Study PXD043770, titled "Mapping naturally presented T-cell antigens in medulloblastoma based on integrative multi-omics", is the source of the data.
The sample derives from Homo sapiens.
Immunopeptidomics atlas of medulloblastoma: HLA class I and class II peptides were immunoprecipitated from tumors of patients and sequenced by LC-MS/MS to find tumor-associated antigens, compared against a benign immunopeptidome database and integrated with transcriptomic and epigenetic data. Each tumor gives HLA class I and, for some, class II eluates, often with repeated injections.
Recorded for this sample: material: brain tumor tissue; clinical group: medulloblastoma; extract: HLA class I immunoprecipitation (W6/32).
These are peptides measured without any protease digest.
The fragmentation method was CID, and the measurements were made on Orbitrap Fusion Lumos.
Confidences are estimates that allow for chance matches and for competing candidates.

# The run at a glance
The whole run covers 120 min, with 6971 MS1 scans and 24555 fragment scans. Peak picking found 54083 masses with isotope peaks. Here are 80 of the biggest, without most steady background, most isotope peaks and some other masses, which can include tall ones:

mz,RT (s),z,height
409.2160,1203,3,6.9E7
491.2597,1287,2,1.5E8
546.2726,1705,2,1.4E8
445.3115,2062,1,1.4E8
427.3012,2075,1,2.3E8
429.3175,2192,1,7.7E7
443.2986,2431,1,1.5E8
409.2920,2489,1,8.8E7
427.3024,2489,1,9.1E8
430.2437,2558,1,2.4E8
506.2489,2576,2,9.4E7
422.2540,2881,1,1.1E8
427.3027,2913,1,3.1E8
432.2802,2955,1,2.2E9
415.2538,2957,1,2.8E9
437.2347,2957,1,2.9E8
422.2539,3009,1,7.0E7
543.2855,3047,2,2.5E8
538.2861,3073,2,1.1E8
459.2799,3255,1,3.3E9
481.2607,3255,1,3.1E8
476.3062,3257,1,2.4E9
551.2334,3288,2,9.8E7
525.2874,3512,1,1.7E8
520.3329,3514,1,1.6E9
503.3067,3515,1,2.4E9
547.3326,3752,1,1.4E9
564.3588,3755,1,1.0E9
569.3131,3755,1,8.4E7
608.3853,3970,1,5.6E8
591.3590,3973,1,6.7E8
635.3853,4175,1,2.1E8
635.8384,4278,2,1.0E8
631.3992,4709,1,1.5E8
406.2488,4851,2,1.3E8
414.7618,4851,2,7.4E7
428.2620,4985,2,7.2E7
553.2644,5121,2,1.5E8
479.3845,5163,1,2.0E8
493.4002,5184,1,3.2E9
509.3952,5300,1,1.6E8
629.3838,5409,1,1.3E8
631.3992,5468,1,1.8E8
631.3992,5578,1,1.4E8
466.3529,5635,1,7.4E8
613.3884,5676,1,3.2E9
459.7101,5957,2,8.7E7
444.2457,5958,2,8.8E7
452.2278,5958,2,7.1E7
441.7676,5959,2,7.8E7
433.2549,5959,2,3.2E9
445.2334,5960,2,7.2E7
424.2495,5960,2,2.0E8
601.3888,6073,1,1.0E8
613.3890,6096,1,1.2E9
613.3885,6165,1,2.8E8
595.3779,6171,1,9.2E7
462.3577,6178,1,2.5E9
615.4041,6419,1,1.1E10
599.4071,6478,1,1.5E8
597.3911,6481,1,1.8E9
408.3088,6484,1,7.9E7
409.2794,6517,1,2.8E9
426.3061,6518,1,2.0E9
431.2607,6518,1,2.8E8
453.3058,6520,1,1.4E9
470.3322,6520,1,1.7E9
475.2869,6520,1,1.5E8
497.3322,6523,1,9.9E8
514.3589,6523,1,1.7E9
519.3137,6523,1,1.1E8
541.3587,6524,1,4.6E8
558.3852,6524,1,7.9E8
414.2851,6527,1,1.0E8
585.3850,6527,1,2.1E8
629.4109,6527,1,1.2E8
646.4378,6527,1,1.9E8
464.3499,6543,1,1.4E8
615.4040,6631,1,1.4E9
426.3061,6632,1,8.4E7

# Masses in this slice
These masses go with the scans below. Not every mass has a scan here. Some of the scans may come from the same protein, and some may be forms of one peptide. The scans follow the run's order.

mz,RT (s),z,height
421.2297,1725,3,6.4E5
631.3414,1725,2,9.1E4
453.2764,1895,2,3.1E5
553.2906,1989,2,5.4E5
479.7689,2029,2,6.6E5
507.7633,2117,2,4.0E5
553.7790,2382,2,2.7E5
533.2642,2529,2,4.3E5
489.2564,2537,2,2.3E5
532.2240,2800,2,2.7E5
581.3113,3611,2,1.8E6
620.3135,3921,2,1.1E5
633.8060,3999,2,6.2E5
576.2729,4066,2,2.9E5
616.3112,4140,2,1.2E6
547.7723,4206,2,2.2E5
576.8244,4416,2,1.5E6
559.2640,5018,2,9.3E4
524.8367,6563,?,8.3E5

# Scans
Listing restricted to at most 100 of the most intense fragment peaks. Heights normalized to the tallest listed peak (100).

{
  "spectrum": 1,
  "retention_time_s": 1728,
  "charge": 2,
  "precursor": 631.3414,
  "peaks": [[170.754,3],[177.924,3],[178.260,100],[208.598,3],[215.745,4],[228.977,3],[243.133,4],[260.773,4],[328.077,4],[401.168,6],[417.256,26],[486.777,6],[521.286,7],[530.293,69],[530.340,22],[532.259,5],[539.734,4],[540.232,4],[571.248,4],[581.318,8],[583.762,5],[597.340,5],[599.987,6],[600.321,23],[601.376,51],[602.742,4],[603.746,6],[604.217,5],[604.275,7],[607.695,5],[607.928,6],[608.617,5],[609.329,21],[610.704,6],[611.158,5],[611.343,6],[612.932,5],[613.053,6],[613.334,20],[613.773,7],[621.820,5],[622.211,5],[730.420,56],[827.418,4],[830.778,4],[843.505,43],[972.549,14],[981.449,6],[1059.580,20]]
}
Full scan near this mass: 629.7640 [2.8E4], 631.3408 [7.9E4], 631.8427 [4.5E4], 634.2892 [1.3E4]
Best match: TTSELEAINKR
Confidence: 99%
From: Structural maintenance of chromosomes protein 3 (SMC3, Q9UQE7)
Peak assignments:
mz,ion
530.293,y9^2
730.420,y6
601.376,y5
843.505,y7
417.256,y3
530.340,y4
1059.580,y9
972.549,y8
521.286,y9-H2O^2
486.777,y8^2
401.168,b4-H2O
532.259,b5
827.418,b8-H2O
243.133,EL internal

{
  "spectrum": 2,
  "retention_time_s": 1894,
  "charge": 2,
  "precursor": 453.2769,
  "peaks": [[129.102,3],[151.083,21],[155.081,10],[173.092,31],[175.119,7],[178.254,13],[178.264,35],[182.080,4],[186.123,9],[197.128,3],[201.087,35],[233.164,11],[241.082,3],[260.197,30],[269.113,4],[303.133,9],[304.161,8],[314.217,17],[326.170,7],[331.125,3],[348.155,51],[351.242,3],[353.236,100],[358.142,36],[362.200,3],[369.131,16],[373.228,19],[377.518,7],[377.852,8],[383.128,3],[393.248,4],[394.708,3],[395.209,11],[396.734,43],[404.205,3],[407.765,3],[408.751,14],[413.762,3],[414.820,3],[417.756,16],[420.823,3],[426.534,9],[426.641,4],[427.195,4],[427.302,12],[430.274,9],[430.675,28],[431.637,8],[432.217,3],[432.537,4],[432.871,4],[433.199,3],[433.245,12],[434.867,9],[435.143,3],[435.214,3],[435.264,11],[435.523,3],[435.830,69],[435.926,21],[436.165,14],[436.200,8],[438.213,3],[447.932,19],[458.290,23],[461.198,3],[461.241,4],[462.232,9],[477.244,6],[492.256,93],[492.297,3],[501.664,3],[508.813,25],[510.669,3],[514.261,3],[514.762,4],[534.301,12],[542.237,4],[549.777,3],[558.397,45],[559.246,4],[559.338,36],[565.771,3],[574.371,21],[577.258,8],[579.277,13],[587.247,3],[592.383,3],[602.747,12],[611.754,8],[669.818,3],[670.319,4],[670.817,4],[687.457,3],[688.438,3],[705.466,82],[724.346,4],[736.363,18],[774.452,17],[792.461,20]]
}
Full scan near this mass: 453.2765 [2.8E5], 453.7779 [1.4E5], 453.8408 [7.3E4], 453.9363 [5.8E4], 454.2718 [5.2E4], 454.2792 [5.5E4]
Best match: AEFIGKKL
Confidence: 99%
From: Sulfotransferase 1C4 (SULT1C4, O75897)
Peak assignments:
mz,ion
353.236,y6^2
705.466,y6
348.155,b3
558.397,y5
201.087,b2
173.092,a2
260.197,y2
774.452,b7
314.217,GKK internal
417.756,y7^2
408.751,y7-H2O^2
433.245,a4
427.302,y4-H2O
461.241,b4
688.438,y6-NH3

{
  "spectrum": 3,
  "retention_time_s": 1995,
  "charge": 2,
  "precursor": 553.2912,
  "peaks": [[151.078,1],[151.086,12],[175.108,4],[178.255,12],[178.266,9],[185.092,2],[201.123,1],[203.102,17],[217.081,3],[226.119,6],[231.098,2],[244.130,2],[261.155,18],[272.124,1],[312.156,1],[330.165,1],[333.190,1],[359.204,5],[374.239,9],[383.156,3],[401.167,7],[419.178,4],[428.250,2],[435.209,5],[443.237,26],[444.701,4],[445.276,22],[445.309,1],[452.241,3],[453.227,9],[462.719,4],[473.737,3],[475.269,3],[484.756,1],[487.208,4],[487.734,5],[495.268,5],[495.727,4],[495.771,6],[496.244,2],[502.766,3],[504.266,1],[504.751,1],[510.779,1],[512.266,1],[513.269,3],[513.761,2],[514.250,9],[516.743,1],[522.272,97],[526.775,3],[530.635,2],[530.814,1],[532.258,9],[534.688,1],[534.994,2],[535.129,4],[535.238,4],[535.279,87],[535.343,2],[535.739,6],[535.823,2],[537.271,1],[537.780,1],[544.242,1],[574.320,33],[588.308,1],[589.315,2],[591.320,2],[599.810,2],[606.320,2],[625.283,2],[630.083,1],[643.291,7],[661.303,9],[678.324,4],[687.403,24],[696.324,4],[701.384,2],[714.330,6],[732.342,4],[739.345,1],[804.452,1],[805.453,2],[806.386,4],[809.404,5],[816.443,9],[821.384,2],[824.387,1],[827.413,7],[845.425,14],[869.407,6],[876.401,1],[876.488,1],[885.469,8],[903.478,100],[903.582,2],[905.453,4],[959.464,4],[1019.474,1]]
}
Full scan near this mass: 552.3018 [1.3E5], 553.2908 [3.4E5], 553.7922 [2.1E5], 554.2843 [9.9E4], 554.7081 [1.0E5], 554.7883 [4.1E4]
Against scan 1, this peptide measures about 156.10 Da lighter. The peaks in common include scan 1's b5. Moved by the same mass: that scan's y3 to 261.155 (y2 here), y4 to 374.239 (y3 here), y5 to 445.276 (y4 here), y6 to 574.320 (y5 here), y7 to 687.403 (y6 here).
Best match: TTSELEAINK
Confidence: 99%
From: Structural maintenance of chromosomes protein 3 (SMC3, Q9UQE7)
Peak assignments:
mz,ion
903.478,y8
574.320,y5
443.237,y8-H2O^2
687.403,y6
445.276,y4
261.155,y2
203.102,b2
845.425,b8
816.443,y7
532.258,b5
661.303,b6
374.239,y3
514.250,b5-H2O
885.469,y8-H2O
827.413,b8-H2O
401.167,b4-H2O
643.291,b6-H2O
714.330,b7-H2O
732.342,b7
175.108,a2
419.178,b4
959.464,b9
502.766,y9^2
452.241,y8^2
217.081,SE internal
244.130,y2-NH3
185.092,b2-H2O
428.250,y4-NH3
272.124,b3-H2O
312.156,SEL-H2O internal
504.266,a5
330.165,SEL internal

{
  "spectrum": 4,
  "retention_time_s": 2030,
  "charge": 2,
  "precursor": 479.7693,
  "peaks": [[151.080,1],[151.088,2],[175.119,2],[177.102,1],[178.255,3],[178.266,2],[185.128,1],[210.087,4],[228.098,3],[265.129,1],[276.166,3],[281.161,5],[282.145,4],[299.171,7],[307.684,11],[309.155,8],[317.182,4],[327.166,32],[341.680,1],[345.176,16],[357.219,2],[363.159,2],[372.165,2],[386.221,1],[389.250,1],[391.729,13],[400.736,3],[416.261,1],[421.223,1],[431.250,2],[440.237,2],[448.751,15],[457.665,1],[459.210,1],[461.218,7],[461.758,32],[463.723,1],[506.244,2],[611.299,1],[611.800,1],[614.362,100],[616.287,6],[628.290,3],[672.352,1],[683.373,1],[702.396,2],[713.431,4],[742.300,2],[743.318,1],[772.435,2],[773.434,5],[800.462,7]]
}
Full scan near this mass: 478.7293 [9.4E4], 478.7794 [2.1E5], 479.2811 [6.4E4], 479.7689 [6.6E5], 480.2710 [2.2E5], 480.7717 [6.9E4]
Best match: GTSVPQLTR
Confidence: 99%
From: Dedicator of cytokinesis protein 7 (DOCK7, Q96N67)
Peak assignments:
mz,ion
614.362,y5
327.166,b4-H2O
345.176,b4
391.729,y7-H2O^2
307.684,y5^2
800.462,y7
299.171,y5-NH3^2
317.182,a4
713.431,y6
228.098,b3-H2O
276.166,y2
400.736,y7^2
175.119,y1
357.219,y6^2
389.250,y3
683.373,b7

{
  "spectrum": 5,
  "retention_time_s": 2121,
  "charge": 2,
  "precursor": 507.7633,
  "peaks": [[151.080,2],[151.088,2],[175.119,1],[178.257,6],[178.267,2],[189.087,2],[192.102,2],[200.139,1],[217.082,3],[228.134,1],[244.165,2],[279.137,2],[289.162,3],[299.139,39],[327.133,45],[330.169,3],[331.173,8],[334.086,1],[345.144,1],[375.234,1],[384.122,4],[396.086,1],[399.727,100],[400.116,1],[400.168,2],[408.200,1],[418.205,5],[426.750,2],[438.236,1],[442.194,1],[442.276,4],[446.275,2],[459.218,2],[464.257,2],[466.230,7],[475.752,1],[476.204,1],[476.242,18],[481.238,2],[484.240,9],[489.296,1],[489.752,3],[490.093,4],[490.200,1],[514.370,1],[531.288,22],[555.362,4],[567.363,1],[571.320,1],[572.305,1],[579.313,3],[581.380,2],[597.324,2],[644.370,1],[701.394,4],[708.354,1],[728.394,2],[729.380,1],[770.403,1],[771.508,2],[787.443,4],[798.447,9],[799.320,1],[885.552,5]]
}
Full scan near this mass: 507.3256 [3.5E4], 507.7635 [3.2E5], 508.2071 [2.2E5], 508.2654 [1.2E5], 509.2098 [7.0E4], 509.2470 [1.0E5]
Best match: DTPGIIENR
Confidence: 99%
From: Sarcalumenin (SRL, Q86TD4)
Peak assignments:
mz,ion
399.727,y7^2
531.288,y4
798.447,y7
484.240,b5
466.230,b5-H2O
418.205,y3
701.394,y6
289.162,y2
217.082,b2
579.313,b6-H2O
597.324,b6
189.087,a2
175.119,y1
644.370,y5
708.354,b7-H2O

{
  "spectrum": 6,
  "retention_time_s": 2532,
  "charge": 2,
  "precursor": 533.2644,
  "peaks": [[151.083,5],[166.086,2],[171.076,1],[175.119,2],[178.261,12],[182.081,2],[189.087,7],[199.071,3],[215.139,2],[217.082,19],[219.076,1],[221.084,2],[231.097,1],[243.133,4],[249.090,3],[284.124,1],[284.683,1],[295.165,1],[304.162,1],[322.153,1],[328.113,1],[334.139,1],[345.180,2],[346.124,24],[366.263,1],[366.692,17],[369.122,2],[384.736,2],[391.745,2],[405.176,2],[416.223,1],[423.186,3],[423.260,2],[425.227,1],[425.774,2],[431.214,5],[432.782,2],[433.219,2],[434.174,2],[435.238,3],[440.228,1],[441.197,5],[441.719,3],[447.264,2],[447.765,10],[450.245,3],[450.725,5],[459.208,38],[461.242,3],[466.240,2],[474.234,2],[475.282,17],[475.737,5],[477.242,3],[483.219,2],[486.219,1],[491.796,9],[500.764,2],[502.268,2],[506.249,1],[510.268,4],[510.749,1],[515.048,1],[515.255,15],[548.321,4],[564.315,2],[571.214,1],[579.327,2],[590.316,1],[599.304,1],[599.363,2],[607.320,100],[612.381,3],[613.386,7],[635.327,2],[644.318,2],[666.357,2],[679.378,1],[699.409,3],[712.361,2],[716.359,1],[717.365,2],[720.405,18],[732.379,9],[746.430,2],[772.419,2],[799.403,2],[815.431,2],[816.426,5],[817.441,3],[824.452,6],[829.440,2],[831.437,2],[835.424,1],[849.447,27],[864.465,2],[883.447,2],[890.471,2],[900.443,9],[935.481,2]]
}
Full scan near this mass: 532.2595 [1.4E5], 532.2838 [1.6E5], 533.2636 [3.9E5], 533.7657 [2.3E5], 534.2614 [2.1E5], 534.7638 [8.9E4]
Best match: SEELPRSTF
Confidence: 99%
From: Vinexin (SORBS3, O60504)
Peak assignments:
mz,ion
607.320,y5
459.208,b4
849.447,y7
346.124,b3
217.082,b2
720.405,y6
900.443,b8
189.087,a2
441.197,b4-H2O
450.725,b8^2
431.214,a4
243.133,EL internal
510.268,y4
199.071,b2-H2O
441.719,b8-H2O^2
831.437,y7-H2O
712.361,b6
166.086,y1
215.139,EL-CO internal
425.227,y7^2
416.223,y7-H2O^2
304.162,y5^2
328.113,b3-H2O

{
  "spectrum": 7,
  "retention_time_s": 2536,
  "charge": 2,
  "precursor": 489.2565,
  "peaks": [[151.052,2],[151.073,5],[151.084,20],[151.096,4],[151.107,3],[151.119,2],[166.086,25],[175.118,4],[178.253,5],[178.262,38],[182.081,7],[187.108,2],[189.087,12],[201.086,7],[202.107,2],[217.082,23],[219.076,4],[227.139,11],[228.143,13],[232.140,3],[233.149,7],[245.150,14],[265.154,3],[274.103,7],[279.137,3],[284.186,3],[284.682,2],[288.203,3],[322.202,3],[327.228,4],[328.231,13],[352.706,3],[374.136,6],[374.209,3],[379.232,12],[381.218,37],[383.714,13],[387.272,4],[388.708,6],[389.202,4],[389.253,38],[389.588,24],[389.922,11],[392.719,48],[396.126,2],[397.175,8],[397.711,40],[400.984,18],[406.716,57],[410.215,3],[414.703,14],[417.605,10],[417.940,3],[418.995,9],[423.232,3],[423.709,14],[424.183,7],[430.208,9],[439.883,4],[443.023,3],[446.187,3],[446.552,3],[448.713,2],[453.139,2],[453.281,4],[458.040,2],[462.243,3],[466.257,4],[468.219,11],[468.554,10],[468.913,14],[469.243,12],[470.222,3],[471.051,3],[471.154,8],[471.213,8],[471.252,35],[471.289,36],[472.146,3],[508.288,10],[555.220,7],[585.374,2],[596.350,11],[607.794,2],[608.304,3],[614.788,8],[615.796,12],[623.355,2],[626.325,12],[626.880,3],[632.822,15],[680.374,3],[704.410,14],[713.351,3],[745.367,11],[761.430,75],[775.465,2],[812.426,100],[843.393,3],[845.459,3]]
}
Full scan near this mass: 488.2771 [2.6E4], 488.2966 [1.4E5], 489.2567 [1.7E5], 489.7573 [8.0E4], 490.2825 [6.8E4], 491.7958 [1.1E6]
Best match: SEGPVRSVF
Confidence: 99%
From: Scavenger receptor class F member 1 (SCARF1, Q14162)
Peak assignments:
mz,ion
812.426,b8
761.430,y7
406.716,b8^2
397.711,b8-H2O^2
381.218,y7^2
166.086,y1
217.082,b2
704.410,y6
626.325,b6
189.087,a2
508.288,y4
274.103,b3
265.154,y2
470.222,b5
352.706,y6^2
713.351,b7

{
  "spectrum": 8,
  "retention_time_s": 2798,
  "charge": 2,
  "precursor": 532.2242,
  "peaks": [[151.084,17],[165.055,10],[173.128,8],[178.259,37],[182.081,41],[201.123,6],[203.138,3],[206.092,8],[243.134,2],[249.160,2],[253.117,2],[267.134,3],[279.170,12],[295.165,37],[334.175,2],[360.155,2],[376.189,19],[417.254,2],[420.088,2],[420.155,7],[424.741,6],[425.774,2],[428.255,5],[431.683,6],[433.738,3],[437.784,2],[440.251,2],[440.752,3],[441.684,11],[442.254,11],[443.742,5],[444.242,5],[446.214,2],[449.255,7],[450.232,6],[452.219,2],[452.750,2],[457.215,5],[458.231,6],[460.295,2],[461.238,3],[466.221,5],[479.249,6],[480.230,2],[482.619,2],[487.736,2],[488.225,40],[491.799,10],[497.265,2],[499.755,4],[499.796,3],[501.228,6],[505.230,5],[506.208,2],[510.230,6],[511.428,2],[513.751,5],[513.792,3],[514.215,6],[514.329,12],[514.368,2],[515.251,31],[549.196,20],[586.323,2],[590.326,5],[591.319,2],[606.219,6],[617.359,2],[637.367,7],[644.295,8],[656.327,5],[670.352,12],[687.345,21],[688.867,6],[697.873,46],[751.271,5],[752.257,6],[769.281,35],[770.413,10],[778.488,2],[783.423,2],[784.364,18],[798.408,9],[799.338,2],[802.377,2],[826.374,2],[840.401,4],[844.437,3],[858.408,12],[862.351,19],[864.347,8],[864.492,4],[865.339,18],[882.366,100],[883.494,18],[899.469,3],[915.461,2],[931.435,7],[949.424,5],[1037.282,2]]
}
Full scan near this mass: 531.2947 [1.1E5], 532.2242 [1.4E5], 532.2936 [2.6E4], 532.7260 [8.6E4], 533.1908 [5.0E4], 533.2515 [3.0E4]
Best match: AM[Oxidation]NSEGYLY
Confidence: 99%
From: Fibroblast growth factor 13 (FGF13, Q92913)
Peak assignments:
mz,ion
882.366,b8
182.081,y1
295.165,y2
769.281,b7
515.251,y4
549.196,b5
865.339,b8-NH3
864.347,b8-H2O
644.295,y5
420.155,b4
752.257,b7-NH3
606.219,b6
458.231,y3
751.271,b7-H2O
334.175,GYL internal
Looks chimeric with: AENISRVLY/2 at m/z 532.79, with y5 637.367, b7 770.413, y7 864.492, b8 883.494

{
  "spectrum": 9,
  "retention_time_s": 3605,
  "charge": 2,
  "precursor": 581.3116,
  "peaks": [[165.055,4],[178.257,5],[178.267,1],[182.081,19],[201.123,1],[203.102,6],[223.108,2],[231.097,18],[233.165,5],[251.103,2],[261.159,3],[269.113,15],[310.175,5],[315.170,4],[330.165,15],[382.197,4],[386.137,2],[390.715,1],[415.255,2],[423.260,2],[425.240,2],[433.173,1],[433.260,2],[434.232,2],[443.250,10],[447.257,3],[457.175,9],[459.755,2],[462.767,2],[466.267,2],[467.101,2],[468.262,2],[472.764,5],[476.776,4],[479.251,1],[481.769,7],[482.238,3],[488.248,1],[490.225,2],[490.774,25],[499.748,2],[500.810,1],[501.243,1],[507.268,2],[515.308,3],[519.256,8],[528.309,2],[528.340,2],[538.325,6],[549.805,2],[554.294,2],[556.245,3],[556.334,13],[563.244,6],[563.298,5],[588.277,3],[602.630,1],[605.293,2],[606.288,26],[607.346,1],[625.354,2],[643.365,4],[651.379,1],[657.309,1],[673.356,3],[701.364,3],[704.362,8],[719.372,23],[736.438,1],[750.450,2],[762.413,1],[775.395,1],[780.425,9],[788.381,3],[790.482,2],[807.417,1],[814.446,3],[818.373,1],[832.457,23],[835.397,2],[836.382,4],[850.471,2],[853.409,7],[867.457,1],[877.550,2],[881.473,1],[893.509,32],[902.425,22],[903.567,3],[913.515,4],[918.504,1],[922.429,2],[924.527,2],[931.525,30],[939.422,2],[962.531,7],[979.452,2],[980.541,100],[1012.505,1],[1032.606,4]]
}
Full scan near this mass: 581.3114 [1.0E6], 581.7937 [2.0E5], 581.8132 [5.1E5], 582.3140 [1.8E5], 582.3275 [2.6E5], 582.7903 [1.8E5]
Best match: TEVLLSHLSY
Confidence: 99%
From: Friend leukemia integration 1 transcription factor (FLI1, Q01543)
Peak assignments:
mz,ion
980.541,b9
893.509,b8
931.525,y8
606.288,y5
490.774,b9^2
719.372,y6
832.457,y7
182.081,y1
231.097,b2
269.113,y2
330.165,b3
556.334,b5
443.250,b4
780.425,b7
519.256,y4
481.769,b9-H2O^2
962.531,b9-H2O
538.325,b5-H2O
203.102,a2
643.365,b6
382.197,y3
913.515,y8-H2O
588.277,y5-H2O
814.446,y7-H2O
701.364,y6-H2O
447.257,b8^2
425.240,b4-H2O
415.255,a4
466.267,y8^2
625.354,b6-H2O
251.103,y2-H2O
528.340,a5
762.413,b7-H2O
201.123,LS internal
501.243,y4-H2O
390.715,b7^2
Looks chimeric with: FLNDSYLKY/2 at m/z 581.79, with b2 261.159, y2 310.175, y3 423.260, y5 673.356, y6 788.381, b7 853.409, y7 902.425

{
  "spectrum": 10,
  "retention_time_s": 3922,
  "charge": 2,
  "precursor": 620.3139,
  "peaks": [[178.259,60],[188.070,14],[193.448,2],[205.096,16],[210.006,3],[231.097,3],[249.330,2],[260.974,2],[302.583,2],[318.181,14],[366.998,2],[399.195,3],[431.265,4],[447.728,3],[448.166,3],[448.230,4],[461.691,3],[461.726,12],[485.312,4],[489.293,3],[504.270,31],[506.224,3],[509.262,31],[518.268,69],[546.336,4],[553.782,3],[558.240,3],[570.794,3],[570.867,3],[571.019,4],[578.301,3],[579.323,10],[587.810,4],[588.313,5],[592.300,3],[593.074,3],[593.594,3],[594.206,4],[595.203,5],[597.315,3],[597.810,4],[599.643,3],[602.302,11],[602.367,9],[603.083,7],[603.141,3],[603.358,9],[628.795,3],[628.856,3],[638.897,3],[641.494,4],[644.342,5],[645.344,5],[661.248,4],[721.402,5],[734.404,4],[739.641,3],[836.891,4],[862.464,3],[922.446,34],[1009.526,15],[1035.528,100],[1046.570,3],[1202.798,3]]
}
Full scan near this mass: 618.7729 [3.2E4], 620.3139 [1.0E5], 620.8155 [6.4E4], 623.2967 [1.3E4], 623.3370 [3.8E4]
Best match: TEFQM[Oxidation]RLLW
Confidence: 95%
From: SH2 domain-containing protein 3C (SH2D3C, Q8N5H7) (or a close relative)
Peak assignments:
mz,ion
1035.528,b8
518.268,b8^2
922.446,b7
509.262,b8-H2O^2
205.096,y1
1009.526,y7
318.181,y2
461.726,b7^2
588.313,precursor-CH4SO^2
734.404,y5
431.265,y3
231.097,b2
506.224,b4
862.464,y6

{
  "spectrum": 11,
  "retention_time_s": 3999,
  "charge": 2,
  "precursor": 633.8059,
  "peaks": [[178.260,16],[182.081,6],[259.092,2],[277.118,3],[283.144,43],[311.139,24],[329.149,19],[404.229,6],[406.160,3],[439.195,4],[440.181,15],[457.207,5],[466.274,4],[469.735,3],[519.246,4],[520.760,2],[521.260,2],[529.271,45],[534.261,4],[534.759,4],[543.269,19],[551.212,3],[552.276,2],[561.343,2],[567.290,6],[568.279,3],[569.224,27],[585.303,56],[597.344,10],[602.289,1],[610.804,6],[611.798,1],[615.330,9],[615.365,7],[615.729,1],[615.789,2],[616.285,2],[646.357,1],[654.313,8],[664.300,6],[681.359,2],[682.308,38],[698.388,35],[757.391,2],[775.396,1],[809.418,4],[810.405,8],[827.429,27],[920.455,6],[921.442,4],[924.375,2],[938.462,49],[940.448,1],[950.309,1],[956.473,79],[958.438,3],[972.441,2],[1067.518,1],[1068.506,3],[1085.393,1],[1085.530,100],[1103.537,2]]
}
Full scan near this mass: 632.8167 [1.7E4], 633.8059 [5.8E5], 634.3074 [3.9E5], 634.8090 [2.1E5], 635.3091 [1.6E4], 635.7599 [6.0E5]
Best match: YFEEIKQFY
Confidence: 99%
From: Transcription elongation factor SPT6 (SUPT6H, Q7KZ85)
Peak assignments:
mz,ion
1085.530,b8
956.473,y7
585.303,y4
938.462,b7
283.144,a2
682.308,b5
698.388,y5
827.429,y6
569.224,b4
311.139,b2
329.149,y2
543.269,b8^2
440.181,b3
654.313,a5
810.405,b6
404.229,KQF internal
567.290,y4-H2O
920.455,b7-H2O
664.300,b5-H2O
182.081,y1
457.207,y3
921.442,b7-NH3
534.759,b8-NH3^2
534.261,b8-H2O^2
519.246,FEEI internal
809.418,y6-H2O
439.195,y3-H2O
1068.506,b8-NH3
551.212,b4-H2O
469.735,b7^2
406.160,FEE internal
568.279,y4-NH3
277.118,FE internal
1103.537,y8
259.092,EE internal
681.359,y5-NH3
552.276,y8^2
1067.518,b8-H2O

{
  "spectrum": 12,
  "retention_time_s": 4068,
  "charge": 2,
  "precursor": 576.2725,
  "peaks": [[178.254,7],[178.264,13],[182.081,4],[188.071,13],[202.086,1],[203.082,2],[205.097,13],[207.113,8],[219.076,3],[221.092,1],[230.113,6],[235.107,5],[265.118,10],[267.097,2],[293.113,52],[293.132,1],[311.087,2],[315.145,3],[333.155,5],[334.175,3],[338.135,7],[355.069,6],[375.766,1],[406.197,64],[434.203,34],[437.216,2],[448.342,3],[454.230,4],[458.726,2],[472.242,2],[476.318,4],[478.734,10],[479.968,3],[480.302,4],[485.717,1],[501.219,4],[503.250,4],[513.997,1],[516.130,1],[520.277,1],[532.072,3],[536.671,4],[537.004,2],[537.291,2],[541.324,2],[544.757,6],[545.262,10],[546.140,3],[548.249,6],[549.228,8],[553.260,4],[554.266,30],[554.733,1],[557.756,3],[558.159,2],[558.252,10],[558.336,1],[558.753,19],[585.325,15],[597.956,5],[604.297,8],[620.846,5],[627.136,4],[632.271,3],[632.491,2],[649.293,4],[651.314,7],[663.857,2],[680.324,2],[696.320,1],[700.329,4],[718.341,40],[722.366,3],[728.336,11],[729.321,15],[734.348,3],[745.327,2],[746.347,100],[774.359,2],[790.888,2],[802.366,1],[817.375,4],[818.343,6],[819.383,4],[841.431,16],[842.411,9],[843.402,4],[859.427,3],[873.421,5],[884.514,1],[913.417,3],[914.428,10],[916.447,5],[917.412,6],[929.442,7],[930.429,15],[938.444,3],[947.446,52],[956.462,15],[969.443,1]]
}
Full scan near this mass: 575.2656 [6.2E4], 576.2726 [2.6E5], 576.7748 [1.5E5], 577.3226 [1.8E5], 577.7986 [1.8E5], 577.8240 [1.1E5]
Best match: YELPTNTQW
Confidence: 99%
From: Protein transport protein Sec31A (SEC31A, O94979)
Peak assignments:
mz,ion
746.347,y6
406.197,b3
293.113,b2
947.446,b8
718.341,b6
434.203,y3
729.321,y6-NH3
205.097,y1
728.336,y6-H2O
265.118,a2
842.411,y7-NH3
604.297,b5
929.442,b8-H2O
230.113,TQ internal
548.249,y4
333.155,y2
819.383,b7
700.329,b6-H2O
503.250,b4
649.293,y5
315.145,y2-H2O
859.427,y7
632.271,y5-NH3
802.366,b7-NH3

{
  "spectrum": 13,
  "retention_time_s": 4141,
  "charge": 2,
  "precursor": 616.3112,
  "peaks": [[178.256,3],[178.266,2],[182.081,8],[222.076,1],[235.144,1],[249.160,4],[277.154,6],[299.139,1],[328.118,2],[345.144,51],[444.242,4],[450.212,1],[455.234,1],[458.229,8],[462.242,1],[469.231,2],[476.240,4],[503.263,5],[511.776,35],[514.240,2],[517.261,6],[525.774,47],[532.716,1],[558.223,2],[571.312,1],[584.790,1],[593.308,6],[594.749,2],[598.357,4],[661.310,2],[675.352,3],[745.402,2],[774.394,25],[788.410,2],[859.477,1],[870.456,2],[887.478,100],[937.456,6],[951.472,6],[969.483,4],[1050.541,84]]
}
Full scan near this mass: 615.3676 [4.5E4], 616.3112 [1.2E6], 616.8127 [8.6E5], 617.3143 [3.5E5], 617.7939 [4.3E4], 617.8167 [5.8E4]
Best match: VYNHFLLYY
Confidence: 99%
From: Transcription elongation factor SPT6 (SUPT6H, Q7KZ85)
Peak assignments:
mz,ion
887.478,b7
1050.541,b8
345.144,y2
525.774,b8^2
774.394,b6
182.081,y1
458.229,y3
517.261,b8-NH3^2
277.154,LY internal
444.242,b7^2
249.160,LY-CO internal
969.483,y7
870.456,b7-NH3
661.310,b5
514.240,b4
235.144,a2
859.477,a7
571.312,y4

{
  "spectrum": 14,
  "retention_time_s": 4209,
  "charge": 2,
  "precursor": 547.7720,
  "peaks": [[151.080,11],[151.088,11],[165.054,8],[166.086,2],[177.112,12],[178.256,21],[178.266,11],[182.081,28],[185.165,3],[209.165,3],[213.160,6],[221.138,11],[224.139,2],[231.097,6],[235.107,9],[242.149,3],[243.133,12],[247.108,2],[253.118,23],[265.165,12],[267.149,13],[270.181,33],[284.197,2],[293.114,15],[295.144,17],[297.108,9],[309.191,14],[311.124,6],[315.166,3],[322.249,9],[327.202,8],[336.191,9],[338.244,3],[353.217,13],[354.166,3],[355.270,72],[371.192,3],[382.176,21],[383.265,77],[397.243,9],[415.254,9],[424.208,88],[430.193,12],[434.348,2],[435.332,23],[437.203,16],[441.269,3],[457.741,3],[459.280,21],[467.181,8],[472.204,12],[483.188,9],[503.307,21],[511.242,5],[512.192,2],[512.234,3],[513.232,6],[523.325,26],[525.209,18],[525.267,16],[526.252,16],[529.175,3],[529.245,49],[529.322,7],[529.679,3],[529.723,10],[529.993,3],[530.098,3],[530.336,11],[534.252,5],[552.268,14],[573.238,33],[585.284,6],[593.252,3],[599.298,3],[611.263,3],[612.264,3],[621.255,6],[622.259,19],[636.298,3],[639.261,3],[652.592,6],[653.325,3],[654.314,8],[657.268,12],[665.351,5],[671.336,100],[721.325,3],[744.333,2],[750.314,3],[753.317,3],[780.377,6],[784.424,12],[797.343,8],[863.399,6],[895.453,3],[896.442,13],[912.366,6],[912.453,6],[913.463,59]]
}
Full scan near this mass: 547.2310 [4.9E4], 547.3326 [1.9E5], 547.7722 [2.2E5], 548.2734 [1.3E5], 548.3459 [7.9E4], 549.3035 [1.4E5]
Best match: SNLDLQLEY
Confidence: 99%
From: Mitogen-activated protein kinase kinase kinase kinase 3 (MAP4K3, Q8IVH8)
Peak assignments:
mz,ion
671.336,b6
424.208,y3
913.463,b8
182.081,y1
526.252,b5-NH3
525.267,b5-H2O
293.114,y2-H2O
552.268,y4
896.442,b8-NH3
430.193,b4
784.424,b7
654.314,b6-NH3
311.124,y2
780.377,y6
665.351,y5
534.252,y4-H2O
315.166,b3
895.453,b8-H2O
371.192,QLE internal
653.325,b6-H2O

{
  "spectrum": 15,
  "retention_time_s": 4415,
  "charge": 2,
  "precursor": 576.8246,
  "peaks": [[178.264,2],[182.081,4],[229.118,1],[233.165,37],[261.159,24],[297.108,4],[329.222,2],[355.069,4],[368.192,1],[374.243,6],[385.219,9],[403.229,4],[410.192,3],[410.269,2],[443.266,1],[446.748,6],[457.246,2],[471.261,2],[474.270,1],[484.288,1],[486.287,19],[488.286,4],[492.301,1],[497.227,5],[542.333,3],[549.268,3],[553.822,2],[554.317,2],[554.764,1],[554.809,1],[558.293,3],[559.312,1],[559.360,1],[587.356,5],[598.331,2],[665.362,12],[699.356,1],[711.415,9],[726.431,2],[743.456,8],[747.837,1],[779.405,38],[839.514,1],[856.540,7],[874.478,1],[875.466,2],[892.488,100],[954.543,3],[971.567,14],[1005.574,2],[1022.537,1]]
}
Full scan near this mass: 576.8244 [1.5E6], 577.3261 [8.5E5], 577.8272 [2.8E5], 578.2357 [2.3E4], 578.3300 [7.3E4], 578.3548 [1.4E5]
Best match: FILNVRLDY
Confidence: 99%
From: Inositol 1,4,5-trisphosphate-gated calcium channel ITPR1 (ITPR1, Q14643) (or a close relative)
Peak assignments:
mz,ion
892.488,y7
779.405,y6
233.165,a2
261.159,b2
486.287,b8^2
971.567,b8
665.362,y5
385.219,RLD internal
743.456,b6
856.540,b7
446.748,y7^2
374.243,b3
587.356,b5
297.108,y2
488.286,b4
182.081,y1
954.543,b8-NH3
549.268,y4-NH3
410.192,y3
471.261,b4-NH3
726.431,b6-NH3
875.466,y7-NH3
1005.574,y8
839.514,b7-NH3
559.360,a5
229.118,LD internal
484.288,VRLD internal
874.478,y7-H2O

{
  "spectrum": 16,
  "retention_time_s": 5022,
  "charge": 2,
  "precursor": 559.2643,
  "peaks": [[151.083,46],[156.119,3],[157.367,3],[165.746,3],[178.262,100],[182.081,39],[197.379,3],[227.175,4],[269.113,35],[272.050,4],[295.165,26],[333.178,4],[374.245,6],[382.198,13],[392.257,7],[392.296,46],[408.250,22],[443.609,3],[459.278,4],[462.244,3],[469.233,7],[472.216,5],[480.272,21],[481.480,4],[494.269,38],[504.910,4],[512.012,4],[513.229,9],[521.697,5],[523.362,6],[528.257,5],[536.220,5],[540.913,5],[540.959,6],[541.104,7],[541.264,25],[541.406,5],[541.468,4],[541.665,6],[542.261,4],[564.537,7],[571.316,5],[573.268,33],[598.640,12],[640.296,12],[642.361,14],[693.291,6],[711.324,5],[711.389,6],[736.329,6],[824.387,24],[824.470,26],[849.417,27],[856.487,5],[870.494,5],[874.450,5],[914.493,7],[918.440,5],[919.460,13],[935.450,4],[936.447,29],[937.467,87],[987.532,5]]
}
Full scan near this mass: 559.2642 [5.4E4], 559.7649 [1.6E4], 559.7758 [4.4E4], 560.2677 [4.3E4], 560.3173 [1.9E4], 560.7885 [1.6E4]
Best match: LGWDTYLSY
Confidence: 99%
From: Mpv17-like protein 2 (MPV17L2, Q567V2)
Peak assignments:
mz,ion
182.081,y1
269.113,y2
573.268,b5
936.447,b8
849.417,b7
382.198,y3
736.329,b6
472.216,b4
918.440,b8-H2O

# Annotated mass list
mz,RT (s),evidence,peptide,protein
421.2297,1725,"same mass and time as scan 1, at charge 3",TTSELEAINKR,SMC3
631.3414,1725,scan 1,TTSELEAINKR,SMC3
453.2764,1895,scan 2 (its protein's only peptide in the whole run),AEFIGKKL,SULT1C4 (rests on one peptide)
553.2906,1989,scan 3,TTSELEAINK,SMC3
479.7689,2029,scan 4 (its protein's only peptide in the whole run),GTSVPQLTR,DOCK7 (rests on one peptide)
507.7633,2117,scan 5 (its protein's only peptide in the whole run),DTPGIIENR,SRL (rests on one peptide)
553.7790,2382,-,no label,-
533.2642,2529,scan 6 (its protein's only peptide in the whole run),SEELPRSTF,SORBS3 (rests on one peptide)
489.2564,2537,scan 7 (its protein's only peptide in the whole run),SEGPVRSVF,SCARF1 (rests on one peptide)
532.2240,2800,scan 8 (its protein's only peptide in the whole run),AM[Oxidation]NSEGYLY,FGF13 (rests on one peptide)
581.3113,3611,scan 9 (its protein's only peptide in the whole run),TEVLLSHLSY,FLI1 (rests on one peptide)
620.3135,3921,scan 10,TEFQM[Oxidation]RLLW,SH2D3C (or a close relative)
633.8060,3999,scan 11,YFEEIKQFY,SUPT6H
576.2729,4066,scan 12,YELPTNTQW,SEC31A
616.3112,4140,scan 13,VYNHFLLYY,SUPT6H
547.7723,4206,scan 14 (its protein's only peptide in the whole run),SNLDLQLEY,MAP4K3 (rests on one peptide)
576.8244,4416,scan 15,FILNVRLDY,ITPR1 (or a close relative)
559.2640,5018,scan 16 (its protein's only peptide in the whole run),LGWDTYLSY,MPV17L2 (rests on one peptide)
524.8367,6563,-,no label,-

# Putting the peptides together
- Scans 1 and 3: 2 peptides of Structural maintenance of chromosomes protein 3 (SMC3, Q9UQE7). These scans cover residues 862-872 of its 1217 residues.
- Scans 11 and 13: 2 peptides of Transcription elongation factor SPT6 (SUPT6H, Q7KZ85). These scans cover residues 463-471 and 685-693 of its 1726 residues.